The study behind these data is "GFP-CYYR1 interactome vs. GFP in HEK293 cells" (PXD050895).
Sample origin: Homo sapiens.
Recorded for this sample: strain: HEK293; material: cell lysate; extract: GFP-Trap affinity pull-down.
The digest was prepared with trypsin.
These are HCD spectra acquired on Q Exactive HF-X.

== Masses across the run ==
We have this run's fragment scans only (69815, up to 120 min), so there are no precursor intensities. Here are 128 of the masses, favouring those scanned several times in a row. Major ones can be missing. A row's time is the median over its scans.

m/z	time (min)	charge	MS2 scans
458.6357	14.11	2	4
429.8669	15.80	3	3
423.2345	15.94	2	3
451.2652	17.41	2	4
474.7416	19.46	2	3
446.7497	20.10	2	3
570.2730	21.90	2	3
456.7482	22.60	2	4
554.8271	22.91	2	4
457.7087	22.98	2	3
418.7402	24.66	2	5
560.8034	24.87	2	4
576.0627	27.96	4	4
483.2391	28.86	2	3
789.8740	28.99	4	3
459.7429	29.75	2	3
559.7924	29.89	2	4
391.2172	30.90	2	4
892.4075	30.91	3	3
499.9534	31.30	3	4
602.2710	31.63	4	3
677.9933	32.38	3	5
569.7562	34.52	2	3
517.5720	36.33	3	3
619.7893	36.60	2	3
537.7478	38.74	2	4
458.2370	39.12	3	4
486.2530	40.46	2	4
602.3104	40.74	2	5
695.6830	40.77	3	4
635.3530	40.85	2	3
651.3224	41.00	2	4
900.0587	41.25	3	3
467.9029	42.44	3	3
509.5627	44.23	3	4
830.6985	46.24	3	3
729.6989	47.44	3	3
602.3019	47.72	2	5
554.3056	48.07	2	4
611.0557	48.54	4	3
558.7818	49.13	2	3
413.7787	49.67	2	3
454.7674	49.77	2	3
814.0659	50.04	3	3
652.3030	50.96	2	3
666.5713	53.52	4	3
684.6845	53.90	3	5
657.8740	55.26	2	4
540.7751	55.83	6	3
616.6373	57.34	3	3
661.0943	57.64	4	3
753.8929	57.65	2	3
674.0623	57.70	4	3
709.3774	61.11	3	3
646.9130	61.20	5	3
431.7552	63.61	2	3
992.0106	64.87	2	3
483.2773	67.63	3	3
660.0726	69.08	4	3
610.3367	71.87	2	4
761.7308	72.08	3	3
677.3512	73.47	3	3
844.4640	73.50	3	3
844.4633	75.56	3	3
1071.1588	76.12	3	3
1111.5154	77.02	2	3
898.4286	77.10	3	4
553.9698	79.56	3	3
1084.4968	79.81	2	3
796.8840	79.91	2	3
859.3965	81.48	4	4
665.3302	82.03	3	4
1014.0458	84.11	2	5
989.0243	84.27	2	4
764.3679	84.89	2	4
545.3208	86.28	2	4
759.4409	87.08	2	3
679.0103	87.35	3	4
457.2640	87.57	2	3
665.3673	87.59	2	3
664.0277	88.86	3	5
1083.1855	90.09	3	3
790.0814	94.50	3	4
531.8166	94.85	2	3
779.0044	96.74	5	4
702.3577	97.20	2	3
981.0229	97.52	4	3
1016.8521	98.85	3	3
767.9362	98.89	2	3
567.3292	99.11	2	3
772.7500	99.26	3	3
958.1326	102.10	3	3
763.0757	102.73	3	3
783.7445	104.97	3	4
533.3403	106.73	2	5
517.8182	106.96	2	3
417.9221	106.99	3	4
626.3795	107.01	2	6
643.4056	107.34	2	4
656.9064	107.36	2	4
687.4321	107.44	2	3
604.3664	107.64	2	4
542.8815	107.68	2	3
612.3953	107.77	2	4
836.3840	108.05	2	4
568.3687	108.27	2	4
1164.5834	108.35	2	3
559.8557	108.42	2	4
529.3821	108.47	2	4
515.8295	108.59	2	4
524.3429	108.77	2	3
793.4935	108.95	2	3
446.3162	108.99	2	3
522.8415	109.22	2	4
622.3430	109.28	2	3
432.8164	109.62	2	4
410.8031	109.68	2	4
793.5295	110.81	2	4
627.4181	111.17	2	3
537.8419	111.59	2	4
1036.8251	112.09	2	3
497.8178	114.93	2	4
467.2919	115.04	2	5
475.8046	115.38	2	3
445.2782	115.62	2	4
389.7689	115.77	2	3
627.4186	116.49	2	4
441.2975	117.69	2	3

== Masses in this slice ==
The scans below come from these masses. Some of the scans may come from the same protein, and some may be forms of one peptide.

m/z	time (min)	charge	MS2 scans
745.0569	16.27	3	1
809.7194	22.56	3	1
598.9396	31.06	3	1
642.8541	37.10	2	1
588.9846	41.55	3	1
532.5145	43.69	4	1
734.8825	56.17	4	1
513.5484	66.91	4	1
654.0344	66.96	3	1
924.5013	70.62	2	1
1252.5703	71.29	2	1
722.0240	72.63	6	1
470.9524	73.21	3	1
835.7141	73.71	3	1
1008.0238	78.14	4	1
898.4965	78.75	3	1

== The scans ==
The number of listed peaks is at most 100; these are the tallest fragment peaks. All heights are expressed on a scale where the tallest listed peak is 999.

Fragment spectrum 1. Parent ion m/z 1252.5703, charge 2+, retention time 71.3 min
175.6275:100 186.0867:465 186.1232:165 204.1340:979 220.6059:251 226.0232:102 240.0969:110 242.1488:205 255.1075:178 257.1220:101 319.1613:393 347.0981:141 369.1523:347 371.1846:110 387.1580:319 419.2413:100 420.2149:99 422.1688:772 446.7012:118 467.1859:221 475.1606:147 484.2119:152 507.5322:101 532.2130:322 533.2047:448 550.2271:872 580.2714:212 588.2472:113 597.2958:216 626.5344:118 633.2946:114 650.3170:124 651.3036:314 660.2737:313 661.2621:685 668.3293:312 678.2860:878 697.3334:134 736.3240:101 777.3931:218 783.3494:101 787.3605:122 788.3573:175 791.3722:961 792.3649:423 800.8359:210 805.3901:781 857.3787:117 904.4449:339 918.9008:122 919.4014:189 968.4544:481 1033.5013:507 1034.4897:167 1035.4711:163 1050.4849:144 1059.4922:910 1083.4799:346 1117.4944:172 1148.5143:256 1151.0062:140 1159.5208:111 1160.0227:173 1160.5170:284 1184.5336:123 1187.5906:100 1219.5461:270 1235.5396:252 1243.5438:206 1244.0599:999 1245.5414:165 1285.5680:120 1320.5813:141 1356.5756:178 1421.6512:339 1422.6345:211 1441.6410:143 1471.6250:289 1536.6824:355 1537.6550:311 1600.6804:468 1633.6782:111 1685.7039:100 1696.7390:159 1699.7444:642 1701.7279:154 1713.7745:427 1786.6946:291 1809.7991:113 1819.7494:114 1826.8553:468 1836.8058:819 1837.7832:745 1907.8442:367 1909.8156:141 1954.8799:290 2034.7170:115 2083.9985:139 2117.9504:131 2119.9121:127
Assignments: y2 204.1340, y3 319.1613, y4 422.1688, y5 550.2271, y6 678.2860, y7 791.3722, y8 904.4449, y9 1033.5013, y10 1148.5143, y11 1219.5461, y13 1421.6512, y14 1536.6824, y15 1699.7444, y16 1836.8058, y16^2 918.9008, y17 1907.8442, y19 2117.9504, y19^2 1059.4922, y21^2 1160.0227, b2 186.0867, b4 387.1580, b5 484.2119, b6 597.2958, b7 668.3293, b8 805.3901, b9 968.4544, b10 1083.4799, b11 1184.5336, b12 1285.5680, b14 1471.6250, b14^2 736.3240, b15 1600.6804, b15^2 800.8359, b16 1713.7745, b16^2 857.3787, b17 1826.8553, b18 1954.8799, b21^2 1151.0062, y2-H2O 186.1232, y5-H2O 532.2130, y5-NH3 533.2047, y6-H2O 660.2737, y6-NH3 661.2621, y16-NH3 1819.7494, y19-H2O^2 1050.4849, b3-H2O 255.1075, b4-H2O 369.1523, b5-NH3 467.1859, b6-NH3 580.2714, b7-H2O 650.3170, b7-NH3 651.3036, b8-NH3 788.3573, b16-NH3 1696.7390, b17-NH3 1809.7991, a8 777.3931, prec-H2O^2 1243.5438, prec-NH3^2 1244.0599, int LQ 242.1488, int QQ 257.1220, int QCD 347.0981, int PLAH 419.2413, int QQCD 475.1606, y16^2 M+1 919.4014, y21^2 M+1 1160.5170
Plausible peptides: {"NASNPLAHYDTTADEILQQCDGK": "99%"}

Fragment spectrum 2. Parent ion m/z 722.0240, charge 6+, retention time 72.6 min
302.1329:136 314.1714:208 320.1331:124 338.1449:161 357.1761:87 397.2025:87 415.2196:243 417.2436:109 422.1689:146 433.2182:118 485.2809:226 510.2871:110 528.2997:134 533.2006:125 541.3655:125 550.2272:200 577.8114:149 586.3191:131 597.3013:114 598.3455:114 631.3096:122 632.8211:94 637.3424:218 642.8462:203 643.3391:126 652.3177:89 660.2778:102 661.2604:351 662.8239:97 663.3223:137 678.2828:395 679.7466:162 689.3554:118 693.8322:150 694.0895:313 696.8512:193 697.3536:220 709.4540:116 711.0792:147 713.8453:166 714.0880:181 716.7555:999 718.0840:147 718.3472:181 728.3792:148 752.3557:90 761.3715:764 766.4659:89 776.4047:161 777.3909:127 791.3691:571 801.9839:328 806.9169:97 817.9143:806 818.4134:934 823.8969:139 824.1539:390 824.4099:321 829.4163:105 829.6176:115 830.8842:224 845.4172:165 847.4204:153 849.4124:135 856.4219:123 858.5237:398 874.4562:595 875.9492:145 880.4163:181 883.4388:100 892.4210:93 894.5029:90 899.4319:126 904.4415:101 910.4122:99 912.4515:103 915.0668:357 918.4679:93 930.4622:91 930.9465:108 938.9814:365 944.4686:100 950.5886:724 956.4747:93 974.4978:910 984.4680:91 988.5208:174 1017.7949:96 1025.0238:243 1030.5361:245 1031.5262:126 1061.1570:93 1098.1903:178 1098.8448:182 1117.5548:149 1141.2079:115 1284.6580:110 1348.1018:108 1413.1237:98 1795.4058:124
Assignments: y4 422.1689, y5 550.2272, y6 678.2828, y7 791.3691, y8 904.4415, y26^3 984.4680, b4 485.2809, b5 598.3455, b24^3 930.4622, b29^3 1098.1903, b30^3 1141.2079, y3-NH3 302.1329, y5-NH3 533.2006, y6-H2O 660.2778, y6-NH3 661.2604, b14-H2O^2 824.4099
Plausible peptides: {"LKNEIPNSHILDQYRNASNPLAHYDTTADEILQQCDGK at M+2": "80%"}

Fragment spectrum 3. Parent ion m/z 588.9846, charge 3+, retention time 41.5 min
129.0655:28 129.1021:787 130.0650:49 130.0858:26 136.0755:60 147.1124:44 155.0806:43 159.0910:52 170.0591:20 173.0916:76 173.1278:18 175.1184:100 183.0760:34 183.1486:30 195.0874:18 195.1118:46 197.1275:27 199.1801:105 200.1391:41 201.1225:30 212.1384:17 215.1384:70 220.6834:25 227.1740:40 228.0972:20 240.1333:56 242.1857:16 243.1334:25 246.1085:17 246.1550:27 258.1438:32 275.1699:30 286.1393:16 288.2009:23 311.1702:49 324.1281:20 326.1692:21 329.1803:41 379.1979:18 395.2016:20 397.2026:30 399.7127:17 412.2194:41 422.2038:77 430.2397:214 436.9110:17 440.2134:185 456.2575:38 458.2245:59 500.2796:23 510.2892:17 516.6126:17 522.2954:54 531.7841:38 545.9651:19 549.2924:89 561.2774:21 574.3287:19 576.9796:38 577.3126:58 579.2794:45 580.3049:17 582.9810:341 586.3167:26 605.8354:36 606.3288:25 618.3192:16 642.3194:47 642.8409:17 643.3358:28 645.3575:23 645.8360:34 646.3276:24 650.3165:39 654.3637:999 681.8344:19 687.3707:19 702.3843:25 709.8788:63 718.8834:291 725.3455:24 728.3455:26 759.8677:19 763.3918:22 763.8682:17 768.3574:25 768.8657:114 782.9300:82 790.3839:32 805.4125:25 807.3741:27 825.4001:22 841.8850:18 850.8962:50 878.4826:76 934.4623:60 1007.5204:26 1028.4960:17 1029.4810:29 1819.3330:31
Assignments: y1 175.1184, y4 430.2397, y6 642.3194, y7^2 399.7127, y8^2 456.2575, y9^2 549.2924, y10^2 605.8354, y11^2 654.3637, y12^2 718.8834, y13^2 782.9300, y14^3 545.9651, b3 329.1803, b4 458.2245, y11-H2O^2 645.3575, y12-H2O^2 709.8788, b2-H2O 183.0760, b3-H2O 311.1702, b4-H2O 440.2134, b6-NH3^2 326.1692, a2 173.0916, prec-H2O^3 582.9810, int AK 200.1391, int KE-H2O 240.1333, int KE 258.1438, imm(W) 159.0910
Plausible peptides: {"EAKEPLWIRPDAPSR": "99%"}

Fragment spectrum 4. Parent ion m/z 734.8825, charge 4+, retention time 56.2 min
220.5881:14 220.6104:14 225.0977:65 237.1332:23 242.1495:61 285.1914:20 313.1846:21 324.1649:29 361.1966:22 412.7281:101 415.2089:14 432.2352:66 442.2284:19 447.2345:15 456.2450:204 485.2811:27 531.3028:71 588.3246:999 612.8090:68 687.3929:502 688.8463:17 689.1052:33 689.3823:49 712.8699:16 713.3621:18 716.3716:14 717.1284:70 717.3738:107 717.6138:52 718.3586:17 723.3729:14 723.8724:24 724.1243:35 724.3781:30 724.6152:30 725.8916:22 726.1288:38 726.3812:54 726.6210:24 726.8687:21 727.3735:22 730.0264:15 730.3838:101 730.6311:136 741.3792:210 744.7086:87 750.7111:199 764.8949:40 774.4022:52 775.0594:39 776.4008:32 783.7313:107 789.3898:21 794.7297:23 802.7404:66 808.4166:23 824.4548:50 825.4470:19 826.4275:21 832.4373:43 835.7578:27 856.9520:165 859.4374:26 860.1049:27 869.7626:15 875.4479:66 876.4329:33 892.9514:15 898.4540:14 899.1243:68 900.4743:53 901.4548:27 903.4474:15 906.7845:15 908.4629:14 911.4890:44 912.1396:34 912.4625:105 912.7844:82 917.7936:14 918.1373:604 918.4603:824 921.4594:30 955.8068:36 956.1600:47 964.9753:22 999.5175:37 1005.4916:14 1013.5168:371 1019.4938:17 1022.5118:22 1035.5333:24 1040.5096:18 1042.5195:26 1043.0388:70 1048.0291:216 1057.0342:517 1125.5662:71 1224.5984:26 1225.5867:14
Assignments: y2 361.1966, y3 432.2352, y4 531.3028, y5 588.3246, y6 687.3929, y7 824.4548, y7^2 412.7281, y8 911.4890, y8^2 456.2450, y9 1040.5096, y11 1224.5984, y11^2 612.8090, y17^2 964.9753, y21^3 794.7297, y22^3 832.4373, y23^3 875.4479, y24^3 899.1243, y25^3 918.1373, y25^4 688.8463, b3 242.1495, b4 313.1846, b5 442.2284, b16^2 856.9520, b17^2 900.4743, b19^2 1013.5168, b20^2 1057.0342, b21^2 1125.5662, b21^3 750.7111, b22^3 783.7313, b23^3 802.7404, b24^3 835.7578, b25^3 859.4374, b26^3 921.4594, y3-NH3 415.2089, y8-H2O^2 447.2345, y9-H2O 1022.5118, b20-H2O^2 1048.0291, a4 285.1914, prec-H2O^4 730.3838, prec-NH3^4 730.6311, int SH 225.0977, int HV 237.1332, int SHV 324.1649
Plausible peptides: {"ALGAEIVRTPTNARFDSPESHVGVAWR": "99%"}

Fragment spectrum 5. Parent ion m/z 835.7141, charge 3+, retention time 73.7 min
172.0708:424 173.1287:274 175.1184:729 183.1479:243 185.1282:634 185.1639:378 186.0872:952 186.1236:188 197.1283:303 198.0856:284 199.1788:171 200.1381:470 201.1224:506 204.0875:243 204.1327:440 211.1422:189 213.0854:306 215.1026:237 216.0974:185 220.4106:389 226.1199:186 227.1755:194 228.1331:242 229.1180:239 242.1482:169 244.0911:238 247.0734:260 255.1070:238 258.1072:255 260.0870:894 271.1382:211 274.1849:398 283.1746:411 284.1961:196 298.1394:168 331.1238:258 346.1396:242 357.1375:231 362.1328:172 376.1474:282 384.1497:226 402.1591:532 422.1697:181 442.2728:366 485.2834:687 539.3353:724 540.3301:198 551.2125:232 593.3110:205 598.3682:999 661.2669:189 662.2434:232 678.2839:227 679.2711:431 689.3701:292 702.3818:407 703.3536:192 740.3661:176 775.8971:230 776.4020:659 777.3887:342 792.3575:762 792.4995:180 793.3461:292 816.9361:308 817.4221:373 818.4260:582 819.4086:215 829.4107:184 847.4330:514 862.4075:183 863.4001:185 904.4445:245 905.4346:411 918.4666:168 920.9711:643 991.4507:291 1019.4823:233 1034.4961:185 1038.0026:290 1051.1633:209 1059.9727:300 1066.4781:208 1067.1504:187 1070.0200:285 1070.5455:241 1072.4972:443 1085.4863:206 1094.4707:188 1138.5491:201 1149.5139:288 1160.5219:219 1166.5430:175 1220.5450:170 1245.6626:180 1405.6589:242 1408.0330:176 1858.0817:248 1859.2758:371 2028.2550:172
Compared with scan 1, this peptide measures about 0.99 Da heavier. Shared peaks include that scan's b2, y2 and y4. Moved by the same mass: scan 1's y5 to 551.2125, y6 to 679.2711, y7 to 792.3575, y8 to 905.4346, y10 to 1149.5139.
Assignments: y2 204.1327, y4 422.1697, y5 551.2125, y6 679.2711, y7 792.3575, y8 905.4346, y10 1149.5139, y11 1220.5450, y19^2 1059.9727, y21^2 1160.5219, b2 186.0872, y2-H2O 186.1236, y6-H2O 661.2669, y6-NH3 662.2434, b3-H2O 255.1070, b20-NH3^2 1085.4863
Plausible peptides: {"NASNPLAHYDTTADEILQQ(+0.98)CDGK": "98%"}

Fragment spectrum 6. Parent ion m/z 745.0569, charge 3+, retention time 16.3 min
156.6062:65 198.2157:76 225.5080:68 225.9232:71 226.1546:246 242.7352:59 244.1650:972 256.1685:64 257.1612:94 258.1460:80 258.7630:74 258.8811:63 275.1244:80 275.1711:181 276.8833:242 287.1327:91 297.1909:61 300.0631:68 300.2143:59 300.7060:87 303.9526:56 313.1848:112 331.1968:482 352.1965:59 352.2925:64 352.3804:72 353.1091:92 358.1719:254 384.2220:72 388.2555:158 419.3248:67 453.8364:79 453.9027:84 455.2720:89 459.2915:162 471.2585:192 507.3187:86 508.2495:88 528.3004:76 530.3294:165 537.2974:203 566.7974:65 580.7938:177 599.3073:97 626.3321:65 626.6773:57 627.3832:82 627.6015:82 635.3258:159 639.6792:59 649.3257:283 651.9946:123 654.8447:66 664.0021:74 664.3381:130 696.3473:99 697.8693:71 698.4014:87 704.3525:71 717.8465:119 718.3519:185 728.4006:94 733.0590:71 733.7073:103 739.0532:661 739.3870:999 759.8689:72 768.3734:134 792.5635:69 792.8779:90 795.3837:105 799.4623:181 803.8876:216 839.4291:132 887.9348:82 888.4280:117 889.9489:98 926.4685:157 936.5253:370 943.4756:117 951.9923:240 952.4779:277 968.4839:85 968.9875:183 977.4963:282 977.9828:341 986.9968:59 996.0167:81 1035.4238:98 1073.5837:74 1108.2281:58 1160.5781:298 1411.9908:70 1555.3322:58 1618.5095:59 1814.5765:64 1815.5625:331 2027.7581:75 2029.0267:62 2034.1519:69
Assignments: y2 244.1650, y3 331.1968, y4 459.2915, y5 530.3294, y6 627.3832, y8 799.4623, y9 936.5253, y10 1073.5837, y10^2 537.2974, y13^2 697.8693, y17^2 889.9489, b4 455.2720, b8 839.4291, b9 926.4685, b11 1160.5781, b11^2 580.7938, b12^2 649.3257, b13^2 717.8465, b14^2 768.3734, b15^2 803.8876, b17^2 887.9348, b18^2 951.9923, y2-H2O 226.1546, y3-H2O 313.1848, b14-NH3^2 759.8689, b15-NH3^2 795.3837, b18-NH3^2 943.4756, b19-NH3^2 986.9968, prec-H2O^3 739.0532, prec-NH3^3 739.3870, int HH 275.1244, int PAK 297.1909, int PAKS 384.2220, b13^2 M+1 718.3519
Plausible peptides: {"QLGRPASESPHHHTAPAKSPK": "99%"}

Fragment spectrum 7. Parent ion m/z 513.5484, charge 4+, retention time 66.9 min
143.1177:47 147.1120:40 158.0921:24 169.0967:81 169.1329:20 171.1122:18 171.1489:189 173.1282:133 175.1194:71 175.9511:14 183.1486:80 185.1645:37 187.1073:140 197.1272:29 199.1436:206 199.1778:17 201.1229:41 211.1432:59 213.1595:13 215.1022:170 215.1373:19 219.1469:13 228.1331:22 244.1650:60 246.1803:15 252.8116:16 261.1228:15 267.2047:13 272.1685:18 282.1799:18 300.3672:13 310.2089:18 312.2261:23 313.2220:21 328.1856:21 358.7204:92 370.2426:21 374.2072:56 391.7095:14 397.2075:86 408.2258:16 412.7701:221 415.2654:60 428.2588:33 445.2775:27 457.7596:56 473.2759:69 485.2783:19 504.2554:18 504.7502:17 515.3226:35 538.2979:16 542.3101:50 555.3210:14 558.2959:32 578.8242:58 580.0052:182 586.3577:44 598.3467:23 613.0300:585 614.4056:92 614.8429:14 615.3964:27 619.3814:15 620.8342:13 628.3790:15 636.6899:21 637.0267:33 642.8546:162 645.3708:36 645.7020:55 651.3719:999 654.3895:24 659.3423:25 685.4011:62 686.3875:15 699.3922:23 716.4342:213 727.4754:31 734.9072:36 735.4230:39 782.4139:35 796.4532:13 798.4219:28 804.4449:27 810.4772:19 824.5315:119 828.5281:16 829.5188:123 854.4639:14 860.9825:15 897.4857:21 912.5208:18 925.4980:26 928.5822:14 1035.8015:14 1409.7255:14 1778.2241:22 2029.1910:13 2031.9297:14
Assignments: y1 175.1194, y5 558.2959, y6 659.3423, y7^2 408.2258, y8^2 457.7596, y10^2 578.8242, y12^2 642.8546, y13^2 699.3922, y14^2 734.9072, y15^3 542.3101, y16^3 580.0052, y17^3 613.0300, y18^3 651.3719, b2 215.1022, b6 654.3895, y1-NH3 158.0921, y7-NH3 798.4219, y8-NH3 897.4857, y15-NH3^2 804.4449, y16-NH3^2 860.9825, a2 187.1073, int LG-CO 143.1177, int LG 171.1122, int VL-CO 185.1645, int VL 213.1595, int DVL 328.1856
Plausible peptides: {"VDVLRALGAEIVRTPTNAR": "99%"}
Probable co-eluting peptide: VVLPYLVPK, 2+, precursor 514.33. Ions: y1 147.1120, b2 199.1436, y2 244.1650, b3 312.2261, y5 619.3814, y6 716.4342, y7 829.5188, y8 928.5822

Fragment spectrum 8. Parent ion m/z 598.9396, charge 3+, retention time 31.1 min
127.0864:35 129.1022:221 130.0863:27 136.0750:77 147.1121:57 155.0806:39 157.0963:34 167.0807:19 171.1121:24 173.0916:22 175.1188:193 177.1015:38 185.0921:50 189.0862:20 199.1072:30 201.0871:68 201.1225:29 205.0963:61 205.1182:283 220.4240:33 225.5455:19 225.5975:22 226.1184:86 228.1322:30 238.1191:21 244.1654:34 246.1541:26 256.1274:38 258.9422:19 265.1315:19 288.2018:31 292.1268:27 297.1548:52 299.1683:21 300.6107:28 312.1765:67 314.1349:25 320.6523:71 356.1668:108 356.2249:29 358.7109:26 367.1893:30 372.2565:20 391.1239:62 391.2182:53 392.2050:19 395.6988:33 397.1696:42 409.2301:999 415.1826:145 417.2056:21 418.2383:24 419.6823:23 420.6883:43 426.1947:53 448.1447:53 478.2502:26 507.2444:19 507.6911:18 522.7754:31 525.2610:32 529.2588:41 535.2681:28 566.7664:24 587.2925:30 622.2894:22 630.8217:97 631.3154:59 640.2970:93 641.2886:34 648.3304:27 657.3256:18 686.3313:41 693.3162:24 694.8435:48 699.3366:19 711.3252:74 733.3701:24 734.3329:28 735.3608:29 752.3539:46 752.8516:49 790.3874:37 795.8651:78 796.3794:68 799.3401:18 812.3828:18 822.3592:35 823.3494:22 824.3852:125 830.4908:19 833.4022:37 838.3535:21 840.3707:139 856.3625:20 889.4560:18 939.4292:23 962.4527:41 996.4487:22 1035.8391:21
Assignments: y1 175.1188, y2 312.1765, y3 409.2301, y3^2 205.1182, y7 799.3401, y8 856.3625, b2 185.0921, b3 314.1349, b4 415.1826, b6 640.2970, b7 711.3252, b8 840.3707, b9 939.4292, b10 996.4487, y3-H2O 391.2182, y3-NH3 392.2050, y8-H2O 838.3535, y8-H2O^2 419.6823, b2-H2O 167.0807, b4-H2O 397.1696, b6-H2O 622.2894, b7-H2O 693.3162, b8-H2O 822.3592, b8-NH3 823.3494, a2 157.0963, int GP-CO 127.0864, int GP 155.0806, int TP-CO 171.1121, int AE-CO 173.0916, int TP 199.1072, int AE 201.0871, int PQ 226.1184, int GPT-H2O 238.1191, int GPT 256.1274, int PQA 297.1548, int PTGC(+31.99) 391.1239, int PQAE 426.1947, int PQAEV 525.2610
Plausible peptides: {"PSETPQAEVGPTGC(+31.99)PHR": "85%"}

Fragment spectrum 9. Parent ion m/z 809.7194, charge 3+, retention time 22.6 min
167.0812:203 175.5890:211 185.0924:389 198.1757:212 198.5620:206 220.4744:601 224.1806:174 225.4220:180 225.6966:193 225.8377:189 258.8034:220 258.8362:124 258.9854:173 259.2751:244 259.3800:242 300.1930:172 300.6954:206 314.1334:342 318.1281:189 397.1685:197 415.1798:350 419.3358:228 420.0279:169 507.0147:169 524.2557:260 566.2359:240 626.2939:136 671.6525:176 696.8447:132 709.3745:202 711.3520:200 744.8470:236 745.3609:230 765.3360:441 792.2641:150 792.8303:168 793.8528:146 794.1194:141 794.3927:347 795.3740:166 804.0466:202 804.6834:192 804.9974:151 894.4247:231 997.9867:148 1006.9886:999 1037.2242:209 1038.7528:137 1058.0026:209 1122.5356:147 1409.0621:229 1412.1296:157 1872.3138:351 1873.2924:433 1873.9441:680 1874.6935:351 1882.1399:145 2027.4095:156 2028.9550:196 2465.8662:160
Relative to scan 8, the neutral mass is about 632.34 Da heavier. The peaks in common include scan 8's b2, b3 and b4.
Assignments: y15^2 744.8470, y16^2 794.3927, y18^2 894.4247, y20^2 1006.9886, b2 185.0924, b3 314.1334, b4 415.1798, y20-H2O^2 997.9867, b2-H2O 167.0812, b4-H2O 397.1685, prec-NH3^3 804.0466, int SET 318.1281
Plausible peptides: {"PSETPQAEVGPTGCPHRSGPHSAK": "90%"}

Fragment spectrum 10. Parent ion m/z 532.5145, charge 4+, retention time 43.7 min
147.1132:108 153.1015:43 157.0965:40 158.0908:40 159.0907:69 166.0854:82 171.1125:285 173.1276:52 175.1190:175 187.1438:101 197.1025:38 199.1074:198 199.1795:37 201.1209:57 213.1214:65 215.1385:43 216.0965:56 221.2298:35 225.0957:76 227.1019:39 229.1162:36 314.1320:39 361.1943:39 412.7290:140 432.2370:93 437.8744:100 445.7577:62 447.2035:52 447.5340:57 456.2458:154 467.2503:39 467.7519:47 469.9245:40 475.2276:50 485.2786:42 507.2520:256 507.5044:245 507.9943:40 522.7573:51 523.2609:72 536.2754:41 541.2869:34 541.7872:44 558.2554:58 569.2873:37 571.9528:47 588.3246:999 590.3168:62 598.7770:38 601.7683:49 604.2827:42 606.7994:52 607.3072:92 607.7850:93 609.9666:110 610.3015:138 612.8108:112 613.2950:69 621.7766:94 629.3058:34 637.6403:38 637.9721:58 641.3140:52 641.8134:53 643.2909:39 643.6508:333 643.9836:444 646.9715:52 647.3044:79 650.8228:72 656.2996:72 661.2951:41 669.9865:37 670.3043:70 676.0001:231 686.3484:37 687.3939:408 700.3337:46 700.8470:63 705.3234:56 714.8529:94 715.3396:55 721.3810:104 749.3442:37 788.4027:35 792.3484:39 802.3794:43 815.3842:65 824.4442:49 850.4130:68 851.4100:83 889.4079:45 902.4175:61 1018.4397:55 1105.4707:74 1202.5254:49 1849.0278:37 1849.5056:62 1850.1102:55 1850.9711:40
Relative to scan 4, this peptide measures about 809.47 Da lighter. The peaks in common include scan 4's y2, y3, y5, y6, y7, y7^2, y8^2 and y11^2.
Assignments: y1 175.1190, y2 361.1943, y3 432.2370, y5 588.3246, y6 687.3939, y7 824.4442, y7^2 412.7290, y8^2 456.2458, y10^2 569.2873, y11^2 612.8108, y15^3 571.9528, y16^3 609.9666, y17^3 643.6508, y18^3 676.0001, y18^4 507.2520, b2 199.1074, b7 788.4027, y1-NH3 158.0908, b12-H2O^2 643.2909, a2 171.1125, int VG 157.0965, int SH-CO 197.1025, int TN 216.0965, int SH 225.0957, int PE 227.1019, int SPE 314.1320, imm(W) 159.0907, y18^4 M+1 507.5044, y16^3 M+1 610.3015, y17^3 M+1 643.9836
Plausible peptides: {"TPTNARFDSPESHVGVAWR": "99%"}

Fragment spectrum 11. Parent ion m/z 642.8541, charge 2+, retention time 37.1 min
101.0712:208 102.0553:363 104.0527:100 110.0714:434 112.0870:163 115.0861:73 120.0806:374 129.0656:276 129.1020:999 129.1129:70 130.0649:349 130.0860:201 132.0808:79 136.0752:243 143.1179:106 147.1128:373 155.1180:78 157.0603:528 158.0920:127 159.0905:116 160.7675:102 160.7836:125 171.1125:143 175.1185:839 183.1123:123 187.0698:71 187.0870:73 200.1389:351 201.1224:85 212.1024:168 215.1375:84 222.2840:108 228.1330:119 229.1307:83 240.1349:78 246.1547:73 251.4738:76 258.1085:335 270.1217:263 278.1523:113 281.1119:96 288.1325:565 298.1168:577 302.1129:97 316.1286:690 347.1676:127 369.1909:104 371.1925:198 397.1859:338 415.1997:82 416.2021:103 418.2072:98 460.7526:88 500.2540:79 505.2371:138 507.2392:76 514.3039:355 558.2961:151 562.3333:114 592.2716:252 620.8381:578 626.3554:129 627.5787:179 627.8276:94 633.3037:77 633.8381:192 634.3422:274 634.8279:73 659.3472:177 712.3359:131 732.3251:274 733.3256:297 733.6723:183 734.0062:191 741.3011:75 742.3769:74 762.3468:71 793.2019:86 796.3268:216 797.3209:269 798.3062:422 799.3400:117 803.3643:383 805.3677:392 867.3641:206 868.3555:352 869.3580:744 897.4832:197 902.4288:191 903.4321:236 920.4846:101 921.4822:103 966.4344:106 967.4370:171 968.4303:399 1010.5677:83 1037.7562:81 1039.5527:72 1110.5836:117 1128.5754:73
Against scan 7, this peptide measures about 766.47 Da lighter. Recurring here: that scan's y1, y5 and y6.
Assignments: y1 175.1185, y2 246.1547, y5 558.2961, y6 659.3472, y9^2 514.3039, b2 129.0656, b3 258.1085, b4 371.1925, b6 626.3554, b10 1039.5527, b11 1110.5836, y1-NH3 158.0920, y2-NH3 229.1307, y8-NH3 897.4832, y9-NH3 1010.5677, a2 101.0712, prec-NH3^2 634.3422, imm(E) 102.0553, imm(R-NH3) 112.0870, imm(R) 129.1129
Plausible peptides: {"GAEIVRTPTNAR": "99%"}

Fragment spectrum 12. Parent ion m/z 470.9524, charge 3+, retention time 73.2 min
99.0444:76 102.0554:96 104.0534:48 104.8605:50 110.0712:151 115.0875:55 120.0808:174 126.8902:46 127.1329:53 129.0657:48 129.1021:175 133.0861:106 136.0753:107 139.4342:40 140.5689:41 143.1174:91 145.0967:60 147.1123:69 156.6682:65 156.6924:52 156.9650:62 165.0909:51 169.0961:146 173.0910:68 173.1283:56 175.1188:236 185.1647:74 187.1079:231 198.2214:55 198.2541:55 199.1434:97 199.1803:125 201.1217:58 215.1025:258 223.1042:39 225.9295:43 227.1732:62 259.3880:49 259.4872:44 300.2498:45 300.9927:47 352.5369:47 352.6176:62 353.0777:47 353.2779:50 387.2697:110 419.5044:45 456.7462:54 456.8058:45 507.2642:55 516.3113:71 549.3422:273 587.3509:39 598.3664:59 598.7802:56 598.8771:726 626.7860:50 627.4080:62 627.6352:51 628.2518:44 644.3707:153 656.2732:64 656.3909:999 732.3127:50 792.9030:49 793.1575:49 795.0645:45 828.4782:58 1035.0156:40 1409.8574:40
Assignments: y1 175.1188, y3 387.2697, y4 516.3113, y5 587.3509, y6 644.3707, y10^2 549.3422, y11^2 598.8771, y12^2 656.3909, b2 215.1025, a2 187.1079, int GA 129.0657, imm(E) 102.0554
Plausible peptides: {"VDVLRALGAEIVR": "99%"}

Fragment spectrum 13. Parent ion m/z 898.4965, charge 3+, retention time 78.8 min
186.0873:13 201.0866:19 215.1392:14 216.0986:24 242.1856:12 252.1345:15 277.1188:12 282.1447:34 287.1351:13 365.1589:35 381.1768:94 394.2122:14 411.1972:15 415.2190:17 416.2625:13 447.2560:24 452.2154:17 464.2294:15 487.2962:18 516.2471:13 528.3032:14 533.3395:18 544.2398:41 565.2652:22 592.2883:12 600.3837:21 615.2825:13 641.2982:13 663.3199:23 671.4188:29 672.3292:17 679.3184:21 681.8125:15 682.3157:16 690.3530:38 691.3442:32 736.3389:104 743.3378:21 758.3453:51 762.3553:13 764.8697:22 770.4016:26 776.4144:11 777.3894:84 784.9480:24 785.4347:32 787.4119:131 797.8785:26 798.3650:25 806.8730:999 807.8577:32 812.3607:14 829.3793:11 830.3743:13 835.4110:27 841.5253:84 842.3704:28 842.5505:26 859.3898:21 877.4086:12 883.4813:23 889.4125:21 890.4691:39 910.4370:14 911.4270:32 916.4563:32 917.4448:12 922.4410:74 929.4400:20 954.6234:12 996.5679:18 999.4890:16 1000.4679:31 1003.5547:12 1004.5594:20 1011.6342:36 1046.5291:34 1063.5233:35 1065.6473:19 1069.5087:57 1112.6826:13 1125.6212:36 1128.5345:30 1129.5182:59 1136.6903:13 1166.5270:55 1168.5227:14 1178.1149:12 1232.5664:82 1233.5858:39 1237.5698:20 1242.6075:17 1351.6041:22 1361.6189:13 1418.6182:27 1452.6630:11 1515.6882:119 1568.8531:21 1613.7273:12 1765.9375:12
Assignments: y4 416.2625, y5 487.2962, y6 600.3837, y7 671.4188, y9 841.5253, y10 954.6234, y11 1011.6342, y12 1112.6826, y17 1568.8531, y17^2 784.9480, b8 770.4016, b9 883.4813, b10 996.5679, b11 1125.6212, y17-NH3^2 776.4144, y21-NH3^2 1004.5594
Plausible peptides: {"GTLKPGDTIIEPTSGNTGIGLALAAAVR": "90%"}

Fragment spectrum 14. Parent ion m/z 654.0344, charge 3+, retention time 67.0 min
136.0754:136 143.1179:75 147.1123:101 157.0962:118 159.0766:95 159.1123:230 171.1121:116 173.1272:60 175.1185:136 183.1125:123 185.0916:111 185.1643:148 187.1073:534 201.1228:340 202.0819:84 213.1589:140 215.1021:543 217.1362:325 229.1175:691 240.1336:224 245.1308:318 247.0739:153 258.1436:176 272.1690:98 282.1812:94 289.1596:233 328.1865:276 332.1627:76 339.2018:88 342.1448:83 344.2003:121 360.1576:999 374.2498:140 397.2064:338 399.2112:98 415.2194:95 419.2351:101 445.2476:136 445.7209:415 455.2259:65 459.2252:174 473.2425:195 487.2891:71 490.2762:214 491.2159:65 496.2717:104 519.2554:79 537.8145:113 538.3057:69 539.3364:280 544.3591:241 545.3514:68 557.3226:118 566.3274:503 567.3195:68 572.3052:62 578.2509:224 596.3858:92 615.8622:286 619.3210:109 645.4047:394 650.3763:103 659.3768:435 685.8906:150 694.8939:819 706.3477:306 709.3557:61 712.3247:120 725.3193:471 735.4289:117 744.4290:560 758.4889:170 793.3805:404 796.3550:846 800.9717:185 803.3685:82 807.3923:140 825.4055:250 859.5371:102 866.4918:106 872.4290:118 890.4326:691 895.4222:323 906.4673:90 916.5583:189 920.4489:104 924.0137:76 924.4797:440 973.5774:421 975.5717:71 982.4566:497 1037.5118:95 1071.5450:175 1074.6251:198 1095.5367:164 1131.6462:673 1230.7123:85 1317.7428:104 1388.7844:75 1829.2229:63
Assignments: y1 147.1123, y3 374.2498, y5 544.3591, y6 645.4047, y7 758.4889, y8 859.5371, y9 916.5583, y10 973.5774, y10^2 487.2891, y11 1074.6251, y11^2 537.8145, y12 1131.6462, y12^2 566.3274, y13 1230.7123, y13^2 615.8622, y14 1317.7428, y14^2 659.3768, y15 1388.7844, y15^2 694.8939, y16^2 744.4290, y17^2 800.9717, y18^2 866.4918, y19^2 924.0137, b2 229.1175, b3 360.1576, b4 473.2425, b5 572.3052, y12-H2O^2 557.3226, y14-H2O^2 650.3763, y15-H2O^2 685.8906, y16-H2O^2 735.4289, b3-H2O 342.1448, b4-H2O 455.2259, a2 201.1228, a3 332.1627, a4 445.2476, int VA-CO 143.1179, int VG 157.0962, int AS 159.0766, int SV-CO 159.1123, int VA 171.1121, int LV-CO 185.1643, int SV 187.1073, int LV 213.1589, int ML-CO 217.1362, int VAS-H2O 240.1336, int ML 245.1308, int DM 247.0739, int VAS 258.1436, int MLV 344.2003, int DMLV 459.2252
Plausible peptides: {"LDMLVASVGTGGTITGIARK": "99%"}
Probable co-eluting peptide: GDTLSHTLVFPSSEAFPR, 3+, precursor 654.33. Ions: y1 175.1185, y2 272.1690, y4 490.2762, y5 619.3210, y6 706.3477, b7 712.3247, y7 793.3805, b8 825.4055, y8 890.4326, b9 924.4797, b10 1071.5450

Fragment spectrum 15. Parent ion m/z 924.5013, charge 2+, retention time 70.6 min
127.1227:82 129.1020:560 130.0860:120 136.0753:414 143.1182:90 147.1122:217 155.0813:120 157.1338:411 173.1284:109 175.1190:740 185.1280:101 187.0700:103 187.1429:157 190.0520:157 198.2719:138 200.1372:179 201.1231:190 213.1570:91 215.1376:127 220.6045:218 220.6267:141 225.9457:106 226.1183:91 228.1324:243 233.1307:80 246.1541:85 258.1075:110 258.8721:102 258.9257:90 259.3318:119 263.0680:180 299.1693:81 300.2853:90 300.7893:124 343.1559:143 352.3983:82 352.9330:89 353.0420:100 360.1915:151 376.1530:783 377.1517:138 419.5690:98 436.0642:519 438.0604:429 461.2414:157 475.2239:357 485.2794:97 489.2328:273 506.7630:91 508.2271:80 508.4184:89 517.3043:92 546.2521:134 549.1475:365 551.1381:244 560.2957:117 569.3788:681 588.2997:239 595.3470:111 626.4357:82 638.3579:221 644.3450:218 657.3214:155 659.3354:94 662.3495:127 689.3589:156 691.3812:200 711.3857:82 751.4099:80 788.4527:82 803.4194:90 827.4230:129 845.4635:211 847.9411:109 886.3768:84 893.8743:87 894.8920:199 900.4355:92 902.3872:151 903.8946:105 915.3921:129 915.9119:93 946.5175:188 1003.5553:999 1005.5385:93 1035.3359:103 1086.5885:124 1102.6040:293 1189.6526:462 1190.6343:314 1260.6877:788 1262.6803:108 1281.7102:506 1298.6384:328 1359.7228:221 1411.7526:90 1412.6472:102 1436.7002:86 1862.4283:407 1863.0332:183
Assignments: y1 175.1190, y2 246.1541, y5 517.3043, y8 788.4527, y9 845.4635, y10 946.5175, y11 1003.5553, y12 1102.6040, y13 1189.6526, y14 1260.6877, y15 1359.7228, b3 376.1530, b4 489.2328, b5 588.2997, b6 659.3354, b8-H2O 827.4230, a2 201.1231, a4 461.2414, int M(+15.99)LV 360.1915
Plausible peptides: {"LDM(+15.99)LVASVGTGGTITGIAR": "99%"}

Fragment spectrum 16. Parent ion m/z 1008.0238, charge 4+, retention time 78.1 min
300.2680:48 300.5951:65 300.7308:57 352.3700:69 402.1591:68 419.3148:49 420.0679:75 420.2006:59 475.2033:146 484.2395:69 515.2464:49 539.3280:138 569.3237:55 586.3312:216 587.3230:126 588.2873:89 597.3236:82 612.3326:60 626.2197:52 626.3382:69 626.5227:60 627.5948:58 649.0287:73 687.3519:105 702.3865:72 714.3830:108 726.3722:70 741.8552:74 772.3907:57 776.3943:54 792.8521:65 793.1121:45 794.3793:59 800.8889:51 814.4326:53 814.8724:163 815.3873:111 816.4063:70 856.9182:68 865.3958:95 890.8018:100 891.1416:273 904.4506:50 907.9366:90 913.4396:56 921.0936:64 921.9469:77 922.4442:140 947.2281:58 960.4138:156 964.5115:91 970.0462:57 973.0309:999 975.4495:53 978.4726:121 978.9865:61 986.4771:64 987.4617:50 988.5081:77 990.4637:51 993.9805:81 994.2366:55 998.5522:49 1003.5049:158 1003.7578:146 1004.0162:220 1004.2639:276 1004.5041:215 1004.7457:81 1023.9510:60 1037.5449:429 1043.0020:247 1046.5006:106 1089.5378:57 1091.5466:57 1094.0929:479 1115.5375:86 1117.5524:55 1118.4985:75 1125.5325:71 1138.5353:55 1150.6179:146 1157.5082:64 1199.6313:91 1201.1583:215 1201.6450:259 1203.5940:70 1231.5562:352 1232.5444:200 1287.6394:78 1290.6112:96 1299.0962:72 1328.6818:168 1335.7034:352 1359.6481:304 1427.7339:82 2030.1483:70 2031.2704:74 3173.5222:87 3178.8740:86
Assignments: y20^2 973.0309, y20^3 649.0287, y21^2 1037.5449, y22^2 1094.0929, y23^2 1150.6179, y24^2 1201.1583, y27^2 1335.7034, y27^3 890.8018, b8 960.4138, b10 1118.4985, b11 1231.5562, b12 1359.6481, b15^2 814.8724, b16^2 865.3958, b17^2 921.9469, b18^2 978.4726, b19^2 1043.0020, b20^2 1091.5466, y20-NH3^2 964.5115, b17-NH3^2 913.4396, prec-H2O^4 1003.5049, prec-NH3^4 1003.7578, int PGDTI 484.2395, int PGDTII 597.3236, y27^3 M+1 891.1416, b17^2 M+1 922.4442, prec-NH3^4 M+1 1004.0162, prec-NH3^4 M+2 1004.2639
Plausible peptides: {"MIEDAERDGTLKPGDTIIEPTSGNTGIGLALAAAVRGYR": "90%"}

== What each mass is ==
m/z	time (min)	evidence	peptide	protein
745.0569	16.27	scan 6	QLGRPASESPHHHTAPAKSPK	CBS
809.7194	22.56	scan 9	PSETPQAEVGPTGCPHRSGPHSAK	CBS
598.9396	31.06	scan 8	PSETPQAEVGPTGC(+31.99)PHR	CBS
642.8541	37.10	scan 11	GAEIVRTPTNAR	CBS
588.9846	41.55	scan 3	EAKEPLWIRPDAPSR	CBS
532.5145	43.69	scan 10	TPTNARFDSPESHVGVAWR	CBS
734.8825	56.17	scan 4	ALGAEIVRTPTNARFDSPESHVGVAWR	CBS
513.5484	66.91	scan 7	VDVLRALGAEIVRTPTNAR	CBS
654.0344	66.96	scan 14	LDMLVASVGTGGTITGIARK	CBS
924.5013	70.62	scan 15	LDM(+15.99)LVASVGTGGTITGIAR	CBS
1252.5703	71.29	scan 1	NASNPLAHYDTTADEILQQCDGK	CBS
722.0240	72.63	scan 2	LKNEIPNSHILDQYRNASNPLAHYDTTADEILQQCDGK at M+2 (uncertain)	CBS, if the peptide is right
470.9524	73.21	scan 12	VDVLRALGAEIVR	CBS
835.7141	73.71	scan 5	NASNPLAHYDTTADEILQQ(+0.98)CDGK	CBS
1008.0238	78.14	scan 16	MIEDAERDGTLKPGDTIIEPTSGNTGIGLALAAAVRGYR	CBS
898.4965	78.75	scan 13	GTLKPGDTIIEPTSGNTGIGLALAAAVR	CBS

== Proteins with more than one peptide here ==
- Scans 1, 3, 4, 5, 6, 7, 8, 9, 10, 11, 12, 13, 14, 15 and 16: 14 peptides of Cystathionine beta-synthase (CBS, P35520). These scans cover residues 2-25, 37-51, 55-75, 126-164, 178-209 and 225-267 of its 551 residues. Scan 2 may belong here too.